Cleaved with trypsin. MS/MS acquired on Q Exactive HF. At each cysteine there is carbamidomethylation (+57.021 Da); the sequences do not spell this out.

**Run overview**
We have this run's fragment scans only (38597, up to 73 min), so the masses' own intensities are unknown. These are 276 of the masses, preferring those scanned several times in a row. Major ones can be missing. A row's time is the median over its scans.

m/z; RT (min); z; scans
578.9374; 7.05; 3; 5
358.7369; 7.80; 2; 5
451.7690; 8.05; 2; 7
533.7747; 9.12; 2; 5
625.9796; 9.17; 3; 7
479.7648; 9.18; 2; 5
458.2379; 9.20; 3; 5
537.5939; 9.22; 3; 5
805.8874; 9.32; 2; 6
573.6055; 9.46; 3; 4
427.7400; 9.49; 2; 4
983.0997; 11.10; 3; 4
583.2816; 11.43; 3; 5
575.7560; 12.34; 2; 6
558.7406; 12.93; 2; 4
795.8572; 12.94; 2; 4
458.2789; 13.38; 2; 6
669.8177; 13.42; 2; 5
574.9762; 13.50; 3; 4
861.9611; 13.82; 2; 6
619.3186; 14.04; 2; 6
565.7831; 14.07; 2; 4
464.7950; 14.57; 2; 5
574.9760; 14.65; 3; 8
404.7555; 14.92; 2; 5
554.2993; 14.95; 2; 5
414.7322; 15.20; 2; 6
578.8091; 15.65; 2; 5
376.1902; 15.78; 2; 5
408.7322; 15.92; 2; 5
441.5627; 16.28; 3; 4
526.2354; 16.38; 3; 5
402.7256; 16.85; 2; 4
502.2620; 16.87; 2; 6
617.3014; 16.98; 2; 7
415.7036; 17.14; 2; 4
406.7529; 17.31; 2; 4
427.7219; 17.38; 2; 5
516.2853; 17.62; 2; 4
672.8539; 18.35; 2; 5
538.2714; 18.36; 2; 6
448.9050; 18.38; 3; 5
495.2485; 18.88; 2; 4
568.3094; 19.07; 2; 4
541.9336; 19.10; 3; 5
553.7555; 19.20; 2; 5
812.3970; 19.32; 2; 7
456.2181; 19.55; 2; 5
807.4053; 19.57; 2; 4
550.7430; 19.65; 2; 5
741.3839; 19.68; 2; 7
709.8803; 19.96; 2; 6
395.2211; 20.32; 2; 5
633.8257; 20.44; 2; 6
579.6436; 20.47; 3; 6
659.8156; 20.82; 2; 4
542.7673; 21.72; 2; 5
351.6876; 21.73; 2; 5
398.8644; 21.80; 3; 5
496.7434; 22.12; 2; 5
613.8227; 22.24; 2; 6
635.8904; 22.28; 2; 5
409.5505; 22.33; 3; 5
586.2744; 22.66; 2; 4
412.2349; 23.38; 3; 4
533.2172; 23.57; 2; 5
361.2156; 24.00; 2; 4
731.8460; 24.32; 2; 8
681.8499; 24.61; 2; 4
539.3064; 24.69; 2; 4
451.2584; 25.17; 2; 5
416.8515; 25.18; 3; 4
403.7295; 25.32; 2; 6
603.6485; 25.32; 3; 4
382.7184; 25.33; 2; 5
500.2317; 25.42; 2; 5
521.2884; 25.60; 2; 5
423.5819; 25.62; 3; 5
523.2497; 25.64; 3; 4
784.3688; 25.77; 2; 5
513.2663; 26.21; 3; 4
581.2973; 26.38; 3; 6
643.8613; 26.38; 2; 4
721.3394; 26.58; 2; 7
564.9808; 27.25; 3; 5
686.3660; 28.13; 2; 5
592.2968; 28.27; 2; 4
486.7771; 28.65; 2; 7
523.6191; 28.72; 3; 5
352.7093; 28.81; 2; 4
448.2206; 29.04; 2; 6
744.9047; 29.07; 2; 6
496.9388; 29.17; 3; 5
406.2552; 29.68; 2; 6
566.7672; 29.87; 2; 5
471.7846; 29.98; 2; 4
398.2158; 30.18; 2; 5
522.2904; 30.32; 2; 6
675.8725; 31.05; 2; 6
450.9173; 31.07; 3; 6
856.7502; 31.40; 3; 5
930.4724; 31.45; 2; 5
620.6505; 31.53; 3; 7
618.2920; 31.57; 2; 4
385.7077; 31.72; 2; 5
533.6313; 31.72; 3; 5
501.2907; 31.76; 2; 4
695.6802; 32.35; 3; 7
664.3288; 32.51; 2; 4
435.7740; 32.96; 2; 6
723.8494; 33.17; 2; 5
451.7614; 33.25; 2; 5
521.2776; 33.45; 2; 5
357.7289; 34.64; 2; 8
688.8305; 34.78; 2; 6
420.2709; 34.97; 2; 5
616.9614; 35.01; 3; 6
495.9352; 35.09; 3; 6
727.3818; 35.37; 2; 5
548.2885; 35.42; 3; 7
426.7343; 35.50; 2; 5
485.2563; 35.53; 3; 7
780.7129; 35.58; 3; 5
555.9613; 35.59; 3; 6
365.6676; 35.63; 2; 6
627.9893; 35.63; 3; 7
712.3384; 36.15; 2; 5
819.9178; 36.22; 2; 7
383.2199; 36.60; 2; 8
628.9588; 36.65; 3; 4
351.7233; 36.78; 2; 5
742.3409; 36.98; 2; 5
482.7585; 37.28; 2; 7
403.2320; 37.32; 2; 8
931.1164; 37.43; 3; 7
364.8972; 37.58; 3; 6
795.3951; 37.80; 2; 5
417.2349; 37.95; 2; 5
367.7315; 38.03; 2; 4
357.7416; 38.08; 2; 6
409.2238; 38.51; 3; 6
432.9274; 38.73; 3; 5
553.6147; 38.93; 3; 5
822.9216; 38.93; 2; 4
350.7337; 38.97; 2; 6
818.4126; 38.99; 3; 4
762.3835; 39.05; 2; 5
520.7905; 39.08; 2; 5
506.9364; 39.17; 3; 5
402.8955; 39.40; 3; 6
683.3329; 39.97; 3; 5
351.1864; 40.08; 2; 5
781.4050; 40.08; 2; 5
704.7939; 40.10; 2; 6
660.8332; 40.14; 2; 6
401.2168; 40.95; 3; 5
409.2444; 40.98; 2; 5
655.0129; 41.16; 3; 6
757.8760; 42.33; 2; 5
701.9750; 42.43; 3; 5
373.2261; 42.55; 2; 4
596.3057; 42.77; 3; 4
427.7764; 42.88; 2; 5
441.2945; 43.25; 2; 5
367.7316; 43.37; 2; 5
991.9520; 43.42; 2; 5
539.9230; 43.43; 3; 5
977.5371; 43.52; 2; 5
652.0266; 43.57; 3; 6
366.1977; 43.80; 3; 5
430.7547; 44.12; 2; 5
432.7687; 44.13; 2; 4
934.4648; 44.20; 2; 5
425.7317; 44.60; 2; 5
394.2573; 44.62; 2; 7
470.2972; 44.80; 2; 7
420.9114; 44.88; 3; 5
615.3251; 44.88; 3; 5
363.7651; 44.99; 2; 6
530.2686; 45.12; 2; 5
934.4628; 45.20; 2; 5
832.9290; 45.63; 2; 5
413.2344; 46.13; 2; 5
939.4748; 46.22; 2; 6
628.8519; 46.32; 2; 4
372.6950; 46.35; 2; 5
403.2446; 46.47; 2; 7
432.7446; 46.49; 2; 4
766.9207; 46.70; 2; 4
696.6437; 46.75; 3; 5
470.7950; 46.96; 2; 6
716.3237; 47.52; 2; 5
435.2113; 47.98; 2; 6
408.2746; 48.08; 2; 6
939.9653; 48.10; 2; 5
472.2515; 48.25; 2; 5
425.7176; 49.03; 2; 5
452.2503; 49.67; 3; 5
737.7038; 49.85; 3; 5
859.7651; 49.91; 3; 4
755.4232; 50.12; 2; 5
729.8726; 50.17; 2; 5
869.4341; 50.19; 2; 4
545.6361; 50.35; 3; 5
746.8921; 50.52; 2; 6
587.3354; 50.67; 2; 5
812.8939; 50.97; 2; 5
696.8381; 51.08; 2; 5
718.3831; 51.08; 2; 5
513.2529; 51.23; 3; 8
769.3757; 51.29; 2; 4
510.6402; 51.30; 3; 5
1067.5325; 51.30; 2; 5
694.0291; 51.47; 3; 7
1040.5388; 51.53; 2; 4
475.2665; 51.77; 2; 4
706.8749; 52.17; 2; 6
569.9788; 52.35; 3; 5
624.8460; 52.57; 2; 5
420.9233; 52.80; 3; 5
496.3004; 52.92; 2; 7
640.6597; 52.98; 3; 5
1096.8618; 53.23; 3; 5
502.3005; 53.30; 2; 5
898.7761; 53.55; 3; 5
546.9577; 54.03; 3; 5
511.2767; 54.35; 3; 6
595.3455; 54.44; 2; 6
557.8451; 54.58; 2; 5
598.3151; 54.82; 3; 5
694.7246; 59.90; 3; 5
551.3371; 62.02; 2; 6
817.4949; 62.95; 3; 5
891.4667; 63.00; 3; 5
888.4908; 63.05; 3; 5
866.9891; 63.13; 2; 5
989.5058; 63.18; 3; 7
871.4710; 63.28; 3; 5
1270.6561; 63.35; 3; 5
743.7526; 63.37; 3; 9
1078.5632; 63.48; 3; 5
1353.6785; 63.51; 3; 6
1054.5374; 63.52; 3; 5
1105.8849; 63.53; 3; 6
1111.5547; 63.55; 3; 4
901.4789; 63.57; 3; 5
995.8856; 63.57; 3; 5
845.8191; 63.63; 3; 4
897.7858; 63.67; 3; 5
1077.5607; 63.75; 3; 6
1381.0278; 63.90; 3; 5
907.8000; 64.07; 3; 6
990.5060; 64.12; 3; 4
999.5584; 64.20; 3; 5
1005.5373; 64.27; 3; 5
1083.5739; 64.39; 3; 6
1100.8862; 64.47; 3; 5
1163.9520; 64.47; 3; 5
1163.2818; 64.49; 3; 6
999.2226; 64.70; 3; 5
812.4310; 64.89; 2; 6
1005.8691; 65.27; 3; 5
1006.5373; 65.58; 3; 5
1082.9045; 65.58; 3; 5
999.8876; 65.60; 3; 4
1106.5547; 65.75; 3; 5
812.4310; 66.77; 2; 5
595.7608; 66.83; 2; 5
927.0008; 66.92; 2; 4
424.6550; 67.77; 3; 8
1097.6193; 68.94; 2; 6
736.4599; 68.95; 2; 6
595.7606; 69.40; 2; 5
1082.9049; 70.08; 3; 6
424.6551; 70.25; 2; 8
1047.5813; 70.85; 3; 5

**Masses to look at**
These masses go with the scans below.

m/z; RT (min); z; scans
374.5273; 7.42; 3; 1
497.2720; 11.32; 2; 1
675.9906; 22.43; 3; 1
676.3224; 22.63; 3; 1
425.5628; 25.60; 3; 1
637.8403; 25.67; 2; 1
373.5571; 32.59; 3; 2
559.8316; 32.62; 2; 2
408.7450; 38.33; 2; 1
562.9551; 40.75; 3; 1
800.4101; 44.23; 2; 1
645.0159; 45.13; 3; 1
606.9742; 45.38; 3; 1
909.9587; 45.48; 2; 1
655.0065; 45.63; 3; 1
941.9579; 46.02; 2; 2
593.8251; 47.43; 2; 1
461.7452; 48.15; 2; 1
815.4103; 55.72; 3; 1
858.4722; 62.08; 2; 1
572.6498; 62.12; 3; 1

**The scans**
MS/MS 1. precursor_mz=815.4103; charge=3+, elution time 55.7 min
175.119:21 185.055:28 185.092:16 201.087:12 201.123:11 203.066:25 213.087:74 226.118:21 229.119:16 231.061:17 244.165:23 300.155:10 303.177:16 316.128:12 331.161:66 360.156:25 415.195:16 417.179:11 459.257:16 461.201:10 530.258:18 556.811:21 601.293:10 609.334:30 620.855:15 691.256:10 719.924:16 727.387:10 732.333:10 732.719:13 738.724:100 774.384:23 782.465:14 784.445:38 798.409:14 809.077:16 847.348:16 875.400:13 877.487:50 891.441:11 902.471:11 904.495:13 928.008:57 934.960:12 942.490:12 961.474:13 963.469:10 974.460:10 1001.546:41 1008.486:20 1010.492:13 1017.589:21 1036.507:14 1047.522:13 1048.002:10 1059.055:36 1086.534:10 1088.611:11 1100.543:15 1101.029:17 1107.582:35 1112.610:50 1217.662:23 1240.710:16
Proposed peptides: not identified

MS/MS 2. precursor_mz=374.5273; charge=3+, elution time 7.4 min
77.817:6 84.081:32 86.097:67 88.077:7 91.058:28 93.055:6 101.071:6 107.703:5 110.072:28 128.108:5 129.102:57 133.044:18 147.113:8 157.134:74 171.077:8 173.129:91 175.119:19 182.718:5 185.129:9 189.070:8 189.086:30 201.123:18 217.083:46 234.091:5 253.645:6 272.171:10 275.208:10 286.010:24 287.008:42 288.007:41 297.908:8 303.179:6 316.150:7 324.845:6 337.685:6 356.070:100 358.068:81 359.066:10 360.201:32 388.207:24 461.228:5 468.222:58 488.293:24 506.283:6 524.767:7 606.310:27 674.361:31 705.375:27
Proposed peptides:
1. ALCTGEKGAGR at M+2 (0.99)
Ions assigned:
175.119,y1
303.179,y3
360.201,y4
488.293,y5
674.361,y7
337.685,y7^2
388.207,y8^2
468.222,y9^2
524.767,y10^2
185.129,b2
157.134,a2
84.081,imm K-NH3
86.097,imm L/I
133.044,imm C(cam)

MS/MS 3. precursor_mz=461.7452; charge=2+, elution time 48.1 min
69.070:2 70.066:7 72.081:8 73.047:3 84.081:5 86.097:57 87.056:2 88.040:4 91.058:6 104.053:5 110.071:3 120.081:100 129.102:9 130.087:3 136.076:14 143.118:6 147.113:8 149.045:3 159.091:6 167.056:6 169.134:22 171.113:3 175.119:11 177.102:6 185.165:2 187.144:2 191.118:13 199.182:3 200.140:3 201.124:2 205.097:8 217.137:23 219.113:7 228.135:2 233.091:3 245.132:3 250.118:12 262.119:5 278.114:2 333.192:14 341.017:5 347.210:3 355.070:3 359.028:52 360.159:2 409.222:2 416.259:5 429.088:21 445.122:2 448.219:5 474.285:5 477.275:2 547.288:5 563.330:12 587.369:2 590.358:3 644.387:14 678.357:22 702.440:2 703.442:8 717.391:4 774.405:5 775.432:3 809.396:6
Proposed peptides:
1. FGGIVDWK at M+1 (0.95)
Ions assigned:
147.113,y1
333.192,y2
448.219,y3
547.288,y4
717.391,y6
205.097,b2
262.119,b3
129.102,y1-H2O
130.087,y1-NH3
177.102,a2
228.135,internal GGI
72.081,imm V
84.081,imm K-NH3
86.097,imm L/I
88.040,imm D
120.081,imm F
159.091,imm W

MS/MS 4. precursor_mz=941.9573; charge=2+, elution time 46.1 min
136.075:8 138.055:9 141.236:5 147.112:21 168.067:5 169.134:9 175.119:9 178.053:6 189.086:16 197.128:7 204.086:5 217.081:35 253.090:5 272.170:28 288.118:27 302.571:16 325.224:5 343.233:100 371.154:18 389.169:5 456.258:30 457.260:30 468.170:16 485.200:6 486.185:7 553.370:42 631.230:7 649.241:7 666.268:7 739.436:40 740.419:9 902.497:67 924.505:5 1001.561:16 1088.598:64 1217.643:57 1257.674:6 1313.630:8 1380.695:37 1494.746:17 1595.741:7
Proposed peptides: no confident match

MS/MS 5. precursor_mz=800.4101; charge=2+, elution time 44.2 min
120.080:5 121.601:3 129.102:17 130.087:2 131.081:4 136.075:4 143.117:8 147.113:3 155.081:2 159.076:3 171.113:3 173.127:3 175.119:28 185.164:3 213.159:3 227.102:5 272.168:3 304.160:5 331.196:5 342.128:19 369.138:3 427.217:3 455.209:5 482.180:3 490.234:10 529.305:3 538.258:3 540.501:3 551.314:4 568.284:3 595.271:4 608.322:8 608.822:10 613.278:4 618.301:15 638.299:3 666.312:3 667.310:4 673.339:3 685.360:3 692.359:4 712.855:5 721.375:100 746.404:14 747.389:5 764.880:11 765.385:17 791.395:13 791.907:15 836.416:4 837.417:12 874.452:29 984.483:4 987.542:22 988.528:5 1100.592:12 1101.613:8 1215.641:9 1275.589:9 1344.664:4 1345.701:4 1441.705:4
Proposed peptides: no confident match

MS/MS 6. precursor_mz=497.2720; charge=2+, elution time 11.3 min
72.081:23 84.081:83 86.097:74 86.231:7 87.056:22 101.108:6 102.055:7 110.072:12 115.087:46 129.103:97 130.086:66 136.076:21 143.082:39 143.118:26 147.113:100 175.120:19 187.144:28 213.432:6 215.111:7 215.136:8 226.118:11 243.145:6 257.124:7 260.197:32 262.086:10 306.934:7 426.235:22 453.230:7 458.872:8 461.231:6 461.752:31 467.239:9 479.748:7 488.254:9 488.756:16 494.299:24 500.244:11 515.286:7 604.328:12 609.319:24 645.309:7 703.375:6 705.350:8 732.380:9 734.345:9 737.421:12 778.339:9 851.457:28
Proposed peptides:
1. AANKDYALK (0.99)
Ions assigned:
147.113,y1
260.197,y2
494.299,y4
609.319,y5
737.421,y6
851.457,y7
426.235,y7^2
461.752,y8^2
143.082,b2
257.124,b3
500.244,b5
734.345,b7
129.103,y1-H2O
130.086,y1-NH3
115.087,a2
488.756,precursor-NH3^2
243.145,internal NK
84.081,imm K-NH3
86.097,imm L/I
87.056,imm N
101.108,imm K
136.076,imm Y

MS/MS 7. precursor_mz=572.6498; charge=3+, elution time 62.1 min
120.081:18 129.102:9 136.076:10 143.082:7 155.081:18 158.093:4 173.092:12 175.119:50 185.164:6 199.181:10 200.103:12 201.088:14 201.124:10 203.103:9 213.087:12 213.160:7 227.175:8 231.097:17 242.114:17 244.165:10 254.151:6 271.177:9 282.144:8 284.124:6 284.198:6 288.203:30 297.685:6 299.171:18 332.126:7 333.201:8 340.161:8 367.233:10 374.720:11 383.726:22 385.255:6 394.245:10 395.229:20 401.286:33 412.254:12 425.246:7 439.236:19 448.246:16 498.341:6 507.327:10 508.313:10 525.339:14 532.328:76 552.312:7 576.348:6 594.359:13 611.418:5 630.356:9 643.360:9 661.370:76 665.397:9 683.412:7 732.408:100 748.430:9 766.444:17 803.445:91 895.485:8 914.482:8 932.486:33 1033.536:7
Proposed peptides:
1. QAVLLSATEAAEMILR (0.99)
Ions assigned:
175.119,y1
288.203,y2
401.286,y3
532.328,y4
661.370,y5
732.408,y6
803.445,y7
932.486,y8
1033.536,y9
200.103,b2
299.171,b3
412.254,b4
525.339,b5
683.412,b7
158.093,y1-NH3
643.360,y5-H2O
914.482,y8-H2O
282.144,b3-NH3
394.245,b4-H2O
395.229,b4-NH3
507.327,b5-H2O
508.313,b5-NH3
594.359,b6-H2O
665.397,b7-H2O
766.444,b8-H2O
895.485,b9-H2O
271.177,a3
143.082,internal AA
155.081,internal AT-H2O
173.092,internal AT
185.164,internal VL-CO
199.181,internal LL-CO
201.088,internal EA
201.124,internal LS
203.103,internal TE-CO
213.087,internal TE-H2O
213.160,internal VL
227.175,internal LL
231.097,internal TE
284.198,internal AVL
332.126,internal AEM

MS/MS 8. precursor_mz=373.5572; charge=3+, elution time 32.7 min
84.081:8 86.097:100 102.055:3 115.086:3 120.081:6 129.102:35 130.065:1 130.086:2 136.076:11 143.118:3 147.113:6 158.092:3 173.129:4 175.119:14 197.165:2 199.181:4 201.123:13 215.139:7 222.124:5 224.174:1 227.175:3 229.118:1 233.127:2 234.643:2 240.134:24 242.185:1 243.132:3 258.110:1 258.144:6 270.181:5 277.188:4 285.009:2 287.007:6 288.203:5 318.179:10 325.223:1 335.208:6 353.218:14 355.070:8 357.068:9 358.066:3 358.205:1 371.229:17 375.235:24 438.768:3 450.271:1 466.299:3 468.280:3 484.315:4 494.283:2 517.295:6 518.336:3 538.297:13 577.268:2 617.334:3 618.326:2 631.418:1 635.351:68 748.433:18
Proposed peptides:
1. IEKLPYSIR (0.99)
Ions assigned:
175.119,y1
288.203,y2
375.235,y3
538.297,y4
635.351,y5
318.179,y5^2
748.433,y6
438.768,y7^2
243.132,b2
371.229,b3
484.315,b4
158.092,y1-NH3
358.205,y3-NH3
617.334,y5-H2O
618.326,y5-NH3
494.283,y8-H2O^2
353.218,b3-H2O
466.299,b4-H2O
215.139,a2
173.129,internal SI-CO
201.123,internal SI
240.134,internal EK-H2O
242.185,internal KL
258.144,internal EK
468.280,internal EKLP
84.081,imm K-NH3
86.097,imm L/I
102.055,imm E
136.076,imm Y

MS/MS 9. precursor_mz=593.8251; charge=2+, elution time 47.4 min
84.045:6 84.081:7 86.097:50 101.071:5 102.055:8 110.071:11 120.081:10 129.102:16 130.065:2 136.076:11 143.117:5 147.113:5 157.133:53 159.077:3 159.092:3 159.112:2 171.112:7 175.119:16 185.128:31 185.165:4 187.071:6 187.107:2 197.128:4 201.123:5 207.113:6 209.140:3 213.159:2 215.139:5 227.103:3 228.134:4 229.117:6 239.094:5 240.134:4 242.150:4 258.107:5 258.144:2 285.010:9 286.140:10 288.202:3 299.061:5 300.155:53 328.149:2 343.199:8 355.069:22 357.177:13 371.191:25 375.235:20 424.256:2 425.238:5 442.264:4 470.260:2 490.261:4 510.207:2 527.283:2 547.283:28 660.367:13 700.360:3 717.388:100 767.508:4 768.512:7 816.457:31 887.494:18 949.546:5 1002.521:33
Proposed peptides:
1. ALDALGVGDSLR (0.99)
Ions assigned:
175.119,y1
288.202,y2
375.235,y3
490.261,y4
547.283,y5
816.457,y8
887.494,y9
1002.521,y10
185.128,b2
300.155,b3
371.191,b4
157.133,a2
343.199,a4
143.117,internal LG-CO
159.077,internal DA-CO
171.112,internal LG
187.071,internal DA
201.123,internal SL
229.117,internal LD
242.150,internal ALG
357.177,internal DALG
86.097,imm L/I

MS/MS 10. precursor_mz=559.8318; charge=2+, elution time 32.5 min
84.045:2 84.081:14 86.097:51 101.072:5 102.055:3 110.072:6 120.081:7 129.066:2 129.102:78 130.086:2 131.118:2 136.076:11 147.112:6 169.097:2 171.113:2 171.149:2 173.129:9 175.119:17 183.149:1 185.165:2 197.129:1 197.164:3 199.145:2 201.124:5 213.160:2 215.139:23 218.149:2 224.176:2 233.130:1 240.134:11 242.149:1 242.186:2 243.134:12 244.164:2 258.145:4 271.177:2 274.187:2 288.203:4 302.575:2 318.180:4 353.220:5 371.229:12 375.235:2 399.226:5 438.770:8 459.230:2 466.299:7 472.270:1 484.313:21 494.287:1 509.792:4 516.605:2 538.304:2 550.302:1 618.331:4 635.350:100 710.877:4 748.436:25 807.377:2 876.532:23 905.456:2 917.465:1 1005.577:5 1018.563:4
Same neutral mass as scan 8, in a different charge state and at about the same time. Recurring here: that scan's y1, y2, y3, y4, y5, y5^2, y6 and y7^2.
Proposed peptides:
1. IEKLPYSIR (0.99)
Ions assigned:
175.119,y1
288.203,y2
375.235,y3
538.304,y4
635.350,y5
318.180,y5^2
748.436,y6
876.532,y7
438.770,y7^2
1005.577,y8
243.134,b2
371.229,b3
484.313,b4
271.177,y2-NH3
618.331,y5-NH3
494.287,y8-H2O^2
353.220,b3-H2O
466.299,b4-H2O
215.139,a2
173.129,internal SI-CO
201.124,internal SI
240.134,internal EK-H2O
242.186,internal KL
258.145,internal EK
84.045,imm E-H2O
84.081,imm K-NH3
86.097,imm L/I
102.055,imm E
136.076,imm Y

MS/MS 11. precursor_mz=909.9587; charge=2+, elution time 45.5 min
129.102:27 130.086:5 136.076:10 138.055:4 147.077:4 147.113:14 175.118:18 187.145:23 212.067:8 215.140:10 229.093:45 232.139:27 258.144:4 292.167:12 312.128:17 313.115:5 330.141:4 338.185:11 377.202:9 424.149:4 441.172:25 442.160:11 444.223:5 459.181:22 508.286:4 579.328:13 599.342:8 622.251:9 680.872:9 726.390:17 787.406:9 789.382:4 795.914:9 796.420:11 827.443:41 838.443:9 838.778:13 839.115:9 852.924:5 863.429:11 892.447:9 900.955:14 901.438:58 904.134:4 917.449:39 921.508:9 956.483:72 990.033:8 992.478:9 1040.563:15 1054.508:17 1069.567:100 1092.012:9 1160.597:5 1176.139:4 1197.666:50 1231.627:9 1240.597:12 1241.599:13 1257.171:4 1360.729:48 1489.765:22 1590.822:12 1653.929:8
Proposed peptides:
1. NNTEYKLETFAAVYR (0.99)
Ions assigned:
175.118,y1
338.185,y2
508.286,y4
579.328,y5
726.390,y6
827.443,y7
956.483,y8
1069.567,y9
1197.666,y10
599.342,y10^2
1360.729,y11
680.872,y11^2
1489.765,y12
1590.822,y13
795.914,y13^2
852.924,y14^2
229.093,b2
330.141,b3
459.181,b4
622.251,b5
863.429,b7
992.478,b8
1240.597,b10
787.406,y13-NH3^2
212.067,b2-NH3
312.128,b3-H2O
313.115,b3-NH3
441.172,b4-H2O
442.160,b4-NH3
900.955,precursor-H2O^2
901.438,precursor-NH3^2
292.167,internal YK
136.076,imm Y
796.420,y13^2 isotope
1241.599,b10 isotope
Apparently also in the isolation window: TITGFQTHSTPVLLAAGDRAELATEK (3+), giving y1 147.113, b2 215.140, y3 377.202, y11 1160.597, y12 1231.627, y16 1653.929

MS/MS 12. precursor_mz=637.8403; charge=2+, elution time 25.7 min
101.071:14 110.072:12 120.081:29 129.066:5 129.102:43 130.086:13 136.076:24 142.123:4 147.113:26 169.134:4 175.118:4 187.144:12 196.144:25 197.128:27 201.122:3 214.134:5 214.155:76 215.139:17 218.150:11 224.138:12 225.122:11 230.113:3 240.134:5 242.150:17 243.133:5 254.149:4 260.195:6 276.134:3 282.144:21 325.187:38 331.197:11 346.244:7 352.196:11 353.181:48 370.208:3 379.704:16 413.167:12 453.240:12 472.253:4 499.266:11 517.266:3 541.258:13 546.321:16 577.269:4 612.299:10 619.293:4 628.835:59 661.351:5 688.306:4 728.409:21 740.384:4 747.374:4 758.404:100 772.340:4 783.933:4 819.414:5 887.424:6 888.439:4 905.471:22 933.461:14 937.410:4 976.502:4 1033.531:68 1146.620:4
Proposed peptides:
1. QIGAFPDAEKAK (0.99)
Ions assigned:
147.113,y1
218.150,y2
346.244,y3
546.321,y5
661.351,y6
758.404,y7
379.704,y7^2
905.471,y8
453.240,y8^2
976.502,y9
1033.531,y10
517.266,y10^2
1146.620,y11
242.150,b2
370.208,b4
129.102,y1-H2O
130.086,y1-NH3
201.122,y2-NH3
740.384,y7-H2O
888.439,y8-NH3
224.138,b2-H2O
225.122,b2-NH3
282.144,b3-NH3
352.196,b4-H2O
353.181,b4-NH3
499.266,b5-H2O
101.071,a1
214.155,a2
628.835,precursor-H2O^2
129.066,internal GA
276.134,internal GAF
413.167,internal PDAE
541.258,internal PDAEK
612.299,internal PDAEKA
120.081,imm F

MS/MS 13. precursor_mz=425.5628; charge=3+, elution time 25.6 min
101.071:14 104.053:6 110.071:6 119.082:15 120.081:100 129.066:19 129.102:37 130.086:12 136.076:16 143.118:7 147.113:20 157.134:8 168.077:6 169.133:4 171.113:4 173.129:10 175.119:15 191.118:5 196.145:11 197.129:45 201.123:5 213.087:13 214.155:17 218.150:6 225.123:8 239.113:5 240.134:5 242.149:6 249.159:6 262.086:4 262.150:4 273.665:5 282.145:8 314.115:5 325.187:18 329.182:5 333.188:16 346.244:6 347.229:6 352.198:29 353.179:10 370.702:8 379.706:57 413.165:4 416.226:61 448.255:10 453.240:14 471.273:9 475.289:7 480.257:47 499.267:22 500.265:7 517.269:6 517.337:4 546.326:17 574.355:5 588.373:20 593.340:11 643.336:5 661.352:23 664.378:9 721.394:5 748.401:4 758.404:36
Same neutral mass as scan 12, at another charge and at about the same time. Recurring here: scan 12's y1, y2, y3, y5, y6, y7, y7^2 and y8^2.
Proposed peptides:
1. QIGAFPDAEKAK (0.99)
Ions assigned:
147.113,y1
218.150,y2
346.244,y3
475.289,y4
546.326,y5
273.665,y5^2
661.352,y6
758.404,y7
379.706,y7^2
453.240,y8^2
242.149,b2
129.102,y1-H2O
130.086,y1-NH3
201.123,y2-NH3
643.336,y6-H2O
370.702,y7-H2O^2
225.123,b2-NH3
282.145,b3-NH3
352.198,b4-H2O
353.179,b4-NH3
499.267,b5-H2O
101.071,a1
214.155,a2
129.066,internal GA
143.118,internal IG-CO
171.113,internal IG
213.087,internal PD
329.182,internal AEK
413.165,internal PDAE
120.081,imm F

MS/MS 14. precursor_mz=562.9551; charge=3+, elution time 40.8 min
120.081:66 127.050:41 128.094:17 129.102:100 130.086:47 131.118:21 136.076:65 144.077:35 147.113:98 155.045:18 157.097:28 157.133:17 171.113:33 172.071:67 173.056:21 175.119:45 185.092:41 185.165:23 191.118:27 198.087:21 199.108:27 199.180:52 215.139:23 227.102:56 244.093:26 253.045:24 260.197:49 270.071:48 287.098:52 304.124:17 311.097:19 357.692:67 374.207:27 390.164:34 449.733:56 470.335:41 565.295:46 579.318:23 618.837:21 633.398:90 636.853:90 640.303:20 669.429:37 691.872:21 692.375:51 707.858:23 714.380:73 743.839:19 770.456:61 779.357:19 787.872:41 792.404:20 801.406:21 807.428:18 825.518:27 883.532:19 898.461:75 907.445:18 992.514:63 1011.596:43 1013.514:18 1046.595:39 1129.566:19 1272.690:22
Proposed peptides:
1. NGDQPEYIHPYLIK (0.99)
Ions assigned:
147.113,y1
260.197,y2
633.398,y5
770.456,y6
883.532,y7
1046.595,y8
1272.690,y10
636.853,y10^2
172.071,b2
287.098,b3
129.102,y1-H2O
130.086,y1-NH3
579.318,y9-H2O^2
691.872,y11-H2O^2
692.375,y11-NH3^2
155.045,b2-NH3
270.071,b3-NH3
144.077,a2
374.207,internal PYL
390.164,internal PEY
136.076,imm Y

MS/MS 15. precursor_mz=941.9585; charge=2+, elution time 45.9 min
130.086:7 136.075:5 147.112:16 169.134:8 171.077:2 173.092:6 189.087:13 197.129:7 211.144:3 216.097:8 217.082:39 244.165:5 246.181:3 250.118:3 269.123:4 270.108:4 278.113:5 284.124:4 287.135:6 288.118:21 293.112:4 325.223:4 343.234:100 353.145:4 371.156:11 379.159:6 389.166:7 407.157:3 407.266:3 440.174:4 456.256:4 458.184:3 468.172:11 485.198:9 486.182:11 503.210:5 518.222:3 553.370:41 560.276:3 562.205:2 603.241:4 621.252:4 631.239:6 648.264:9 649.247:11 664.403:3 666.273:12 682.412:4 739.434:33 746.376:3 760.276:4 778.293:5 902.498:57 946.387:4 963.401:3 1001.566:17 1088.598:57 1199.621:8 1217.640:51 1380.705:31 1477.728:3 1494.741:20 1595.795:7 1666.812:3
Proposed peptides: unassigned

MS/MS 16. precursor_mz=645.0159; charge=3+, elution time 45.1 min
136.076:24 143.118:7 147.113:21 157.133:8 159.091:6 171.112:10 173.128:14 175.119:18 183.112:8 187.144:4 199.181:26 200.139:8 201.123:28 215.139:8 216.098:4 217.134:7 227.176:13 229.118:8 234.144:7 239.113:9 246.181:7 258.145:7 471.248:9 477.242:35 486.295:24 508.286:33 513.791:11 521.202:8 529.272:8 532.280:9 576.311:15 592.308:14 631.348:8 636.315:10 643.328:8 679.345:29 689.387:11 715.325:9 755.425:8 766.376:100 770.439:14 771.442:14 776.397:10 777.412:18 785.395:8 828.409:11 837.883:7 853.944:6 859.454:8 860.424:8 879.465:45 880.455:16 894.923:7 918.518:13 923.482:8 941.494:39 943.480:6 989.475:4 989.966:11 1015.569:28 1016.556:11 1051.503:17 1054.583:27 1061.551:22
Proposed peptides:
1. LLKEAAEEGLISSSQMVK (0.99)
Ions assigned:
147.113,y1
246.181,y2
592.308,y5
679.345,y6
766.376,y7
879.465,y8
853.944,y16^2
227.176,b2
755.425,b7
941.494,b9
471.248,b9^2
1054.583,b10
234.144,b4-NH3^2
923.482,b9-H2O
199.181,a2

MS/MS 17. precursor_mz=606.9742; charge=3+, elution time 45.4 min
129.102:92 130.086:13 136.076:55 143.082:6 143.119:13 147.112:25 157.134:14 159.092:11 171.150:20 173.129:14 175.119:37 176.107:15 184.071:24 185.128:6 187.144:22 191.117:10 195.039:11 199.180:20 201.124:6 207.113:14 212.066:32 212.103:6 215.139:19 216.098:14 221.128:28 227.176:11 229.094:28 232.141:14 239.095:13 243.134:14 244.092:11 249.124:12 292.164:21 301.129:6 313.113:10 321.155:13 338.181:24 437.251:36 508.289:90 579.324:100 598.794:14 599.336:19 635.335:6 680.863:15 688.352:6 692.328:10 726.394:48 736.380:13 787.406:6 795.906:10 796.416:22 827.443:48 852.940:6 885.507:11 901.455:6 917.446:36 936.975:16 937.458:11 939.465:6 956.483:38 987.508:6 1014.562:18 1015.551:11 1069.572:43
Same neutral mass as scan 11, in a different charge state and at about the same time. Shared peaks include scan 11's y6, y7, y8, y9, y10^2, y11^2, y13^2 and y14^2.
Proposed peptides:
1. NNTEYKLETFAAVYR (0.99)
Ions assigned:
175.119,y1
338.181,y2
437.251,y3
508.289,y4
579.324,y5
726.394,y6
827.443,y7
956.483,y8
1069.572,y9
599.336,y10^2
680.863,y11^2
795.906,y13^2
852.940,y14^2
229.094,b2
321.155,y2-NH3
939.465,y8-NH3
736.380,y12-H2O^2
787.406,y13-NH3^2
212.066,b2-NH3
313.113,b3-NH3
143.082,internal AA
215.139,internal LE-CO
216.098,internal NT
221.128,internal TF-CO
243.134,internal LE
249.124,internal TF
292.164,internal YK
136.076,imm Y

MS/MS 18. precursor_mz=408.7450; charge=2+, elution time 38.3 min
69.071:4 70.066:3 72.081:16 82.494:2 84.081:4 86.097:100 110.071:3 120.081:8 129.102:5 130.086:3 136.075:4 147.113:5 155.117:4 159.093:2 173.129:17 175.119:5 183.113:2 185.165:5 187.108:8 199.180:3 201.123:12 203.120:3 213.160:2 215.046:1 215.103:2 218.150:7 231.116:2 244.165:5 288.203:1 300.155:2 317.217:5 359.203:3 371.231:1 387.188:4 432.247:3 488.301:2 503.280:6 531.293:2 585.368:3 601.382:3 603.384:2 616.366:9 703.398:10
Proposed peptides:
1. ISLADVAK (0.99)
Ions assigned:
147.113,y1
218.150,y2
317.217,y3
432.247,y4
503.280,y5
616.366,y6
703.398,y7
201.123,b2
129.102,y1-H2O
130.086,y1-NH3
183.113,b2-H2O
173.129,a2
187.108,internal DV-CO
215.103,internal DV
300.155,internal LAD
387.188,internal SLAD
72.081,imm V
84.081,imm K-NH3
86.097,imm L/I

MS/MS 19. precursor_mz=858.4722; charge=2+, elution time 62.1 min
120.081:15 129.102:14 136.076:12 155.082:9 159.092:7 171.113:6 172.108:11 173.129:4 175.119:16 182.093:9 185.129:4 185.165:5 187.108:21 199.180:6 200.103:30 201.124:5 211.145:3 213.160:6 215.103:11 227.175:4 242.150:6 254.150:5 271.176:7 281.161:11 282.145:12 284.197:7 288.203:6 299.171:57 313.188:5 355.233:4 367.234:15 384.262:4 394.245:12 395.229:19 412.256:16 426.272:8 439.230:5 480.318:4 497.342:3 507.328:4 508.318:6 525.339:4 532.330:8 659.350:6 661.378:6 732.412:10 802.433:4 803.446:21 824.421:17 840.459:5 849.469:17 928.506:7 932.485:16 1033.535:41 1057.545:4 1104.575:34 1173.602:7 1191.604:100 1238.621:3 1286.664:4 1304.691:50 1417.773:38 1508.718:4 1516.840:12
Same neutral mass as scan 7, in a different charge state and at about the same time. Recurring here: that scan's b5, y1, y2, y4, y6, y7, y8 and y9.
Proposed peptides:
1. QAVLLSATEAAEMILR (0.99)
Ions assigned:
175.119,y1
288.203,y2
532.330,y4
732.412,y6
803.446,y7
932.485,y8
1033.535,y9
1104.575,y10
1191.604,y11
1304.691,y12
1417.773,y13
1516.840,y14
200.103,b2
299.171,b3
412.256,b4
525.339,b5
384.262,y3-NH3
1173.602,y11-H2O
182.093,b2-H2O
281.161,b3-H2O
282.145,b3-NH3
394.245,b4-H2O
395.229,b4-NH3
507.328,b5-H2O
508.318,b5-NH3
172.108,a2
271.176,a3
497.342,a5
849.469,precursor-H2O^2
171.113,internal AV
173.129,internal LS-CO
185.165,internal VL-CO
199.180,internal LL-CO
201.124,internal LS
213.160,internal VL
227.175,internal LL
284.197,internal AVL

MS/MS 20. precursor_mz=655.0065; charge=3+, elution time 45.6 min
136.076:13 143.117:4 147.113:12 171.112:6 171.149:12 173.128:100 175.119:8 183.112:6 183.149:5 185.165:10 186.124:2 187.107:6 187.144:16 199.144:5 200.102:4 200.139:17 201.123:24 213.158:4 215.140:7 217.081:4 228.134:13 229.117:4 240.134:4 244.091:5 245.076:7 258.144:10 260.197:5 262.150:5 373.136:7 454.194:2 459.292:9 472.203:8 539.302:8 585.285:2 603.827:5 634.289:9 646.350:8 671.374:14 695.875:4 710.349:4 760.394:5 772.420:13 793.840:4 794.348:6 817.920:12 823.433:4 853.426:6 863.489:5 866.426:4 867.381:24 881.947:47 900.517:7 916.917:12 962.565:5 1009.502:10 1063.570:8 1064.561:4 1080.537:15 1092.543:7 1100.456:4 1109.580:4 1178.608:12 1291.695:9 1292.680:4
Proposed peptides:
1. SLGADEVIDYKTPDGAALK (0.99)
Ions assigned:
147.113,y1
260.197,y2
459.292,y5
671.374,y7
772.420,y8
900.517,y9
1063.570,y10
1178.608,y11
1291.695,y12
646.350,y12^2
695.875,y13^2
760.394,y14^2
817.920,y15^2
853.426,y16^2
881.947,y17^2
201.123,b2
258.144,b3
183.112,b2-H2O
240.134,b3-H2O
173.128,a2
143.117,internal LG-CO
171.112,internal LG
185.165,internal VI-CO
200.102,internal GAA
213.158,internal VI
217.081,internal DE-CO
229.117,internal EV
244.091,internal GAD
245.076,internal DE
373.136,internal GADE
136.076,imm Y

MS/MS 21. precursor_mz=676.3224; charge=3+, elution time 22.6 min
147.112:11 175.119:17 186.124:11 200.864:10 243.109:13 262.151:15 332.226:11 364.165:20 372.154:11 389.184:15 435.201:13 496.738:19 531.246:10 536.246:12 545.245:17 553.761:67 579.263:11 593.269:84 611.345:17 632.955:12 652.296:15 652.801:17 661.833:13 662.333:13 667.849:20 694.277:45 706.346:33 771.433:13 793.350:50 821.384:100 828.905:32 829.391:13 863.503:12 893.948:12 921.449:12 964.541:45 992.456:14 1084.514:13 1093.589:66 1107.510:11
Proposed peptides:
1. IGVHHYNGNNVDLGTACGK at M+1 (0.98)
Ions assigned:
147.112,y1
364.165,y3
435.201,y4
536.246,y5
593.269,y6
706.346,y7
821.384,y8
992.456,b9
496.738,b9^2
553.761,b10^2
186.124,y2-H2O
545.245,b10-NH3^2
652.296,b12-NH3^2
652.801,b12-NH3^2 isotope

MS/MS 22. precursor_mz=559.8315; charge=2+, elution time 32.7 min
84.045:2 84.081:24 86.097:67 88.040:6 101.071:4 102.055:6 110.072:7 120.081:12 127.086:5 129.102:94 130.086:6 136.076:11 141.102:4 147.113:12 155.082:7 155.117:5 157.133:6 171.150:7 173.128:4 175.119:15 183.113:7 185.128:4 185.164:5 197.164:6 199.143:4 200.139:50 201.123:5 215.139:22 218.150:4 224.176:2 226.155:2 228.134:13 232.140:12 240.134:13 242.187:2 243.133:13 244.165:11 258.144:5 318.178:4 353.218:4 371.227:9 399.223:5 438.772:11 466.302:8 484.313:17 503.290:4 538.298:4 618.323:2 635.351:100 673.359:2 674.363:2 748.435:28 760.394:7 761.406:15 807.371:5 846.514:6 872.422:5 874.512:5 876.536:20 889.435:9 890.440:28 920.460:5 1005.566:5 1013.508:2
The same precursor as scan 10 and at about the same time. Recurring here: that scan's y1, y4, y5, y5^2, y6, y7, y7^2 and y8.
Proposed peptides:
1. IEKLPYSIR (0.99)
Ions assigned:
175.119,y1
538.298,y4
635.351,y5
318.178,y5^2
748.435,y6
876.536,y7
438.772,y7^2
1005.566,y8
503.290,y8^2
243.133,b2
371.227,b3
484.313,b4
618.323,y5-NH3
353.218,b3-H2O
466.302,b4-H2O
215.139,a2
173.128,internal SI-CO
183.113,internal SI-H2O
201.123,internal SI
240.134,internal EK-H2O
242.187,internal KL
258.144,internal EK
84.045,imm E-H2O
84.081,imm K-NH3
86.097,imm L/I
102.055,imm E
136.076,imm Y

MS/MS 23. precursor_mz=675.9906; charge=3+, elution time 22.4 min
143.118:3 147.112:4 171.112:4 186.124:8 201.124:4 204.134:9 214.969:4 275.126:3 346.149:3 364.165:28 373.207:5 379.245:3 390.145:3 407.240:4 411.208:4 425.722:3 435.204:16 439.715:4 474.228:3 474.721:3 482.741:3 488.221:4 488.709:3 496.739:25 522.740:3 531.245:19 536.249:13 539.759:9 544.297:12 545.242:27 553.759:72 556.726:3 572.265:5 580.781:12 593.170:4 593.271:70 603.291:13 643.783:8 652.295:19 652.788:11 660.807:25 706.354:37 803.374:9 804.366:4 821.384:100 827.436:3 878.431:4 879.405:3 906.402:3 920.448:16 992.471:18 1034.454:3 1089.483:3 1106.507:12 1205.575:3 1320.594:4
Proposed peptides:
1. IGVHHYNGNNVDLGTACGK (0.99)
Ions assigned:
147.112,y1
204.134,y2
364.165,y3
435.204,y4
536.249,y5
593.271,y6
706.354,y7
821.384,y8
920.448,y9
171.112,b2
407.240,b4
544.297,b5
411.208,b7^2
878.431,b8
439.715,b8^2
992.471,b9
496.739,b9^2
1106.507,b10
553.759,b10^2
1205.575,b11
603.291,b11^2
1320.594,b12
660.807,b12^2
186.124,y2-H2O
803.374,y8-H2O
804.366,b7-NH3
488.221,b9-NH3^2
1089.483,b10-NH3
545.242,b10-NH3^2
652.295,b12-NH3^2
143.118,a2
379.245,a4
275.126,internal HH
390.145,internal GTAC

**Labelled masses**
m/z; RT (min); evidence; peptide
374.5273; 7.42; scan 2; ALCTGEKGAGR at M+2
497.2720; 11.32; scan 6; AANKDYALK
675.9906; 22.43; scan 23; IGVHHYNGNNVDLGTACGK
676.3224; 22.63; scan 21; IGVHHYNGNNVDLGTACGK at M+1
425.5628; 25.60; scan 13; QIGAFPDAEKAK
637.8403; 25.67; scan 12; QIGAFPDAEKAK
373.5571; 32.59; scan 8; IEKLPYSIR
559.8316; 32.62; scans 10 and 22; IEKLPYSIR
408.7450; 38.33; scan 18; ISLADVAK
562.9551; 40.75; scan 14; NGDQPEYIHPYLIK
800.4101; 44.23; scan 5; unlabelled
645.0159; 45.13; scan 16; LLKEAAEEGLISSSQMVK
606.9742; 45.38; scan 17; NNTEYKLETFAAVYR
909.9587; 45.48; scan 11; NNTEYKLETFAAVYR
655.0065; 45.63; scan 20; SLGADEVIDYKTPDGAALK
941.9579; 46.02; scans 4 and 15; unlabelled
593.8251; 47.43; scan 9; ALDALGVGDSLR
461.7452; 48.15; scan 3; FGGIVDWK at M+1
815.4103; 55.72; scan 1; unlabelled
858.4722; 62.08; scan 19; QAVLLSATEAAEMILR
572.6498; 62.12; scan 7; QAVLLSATEAAEMILR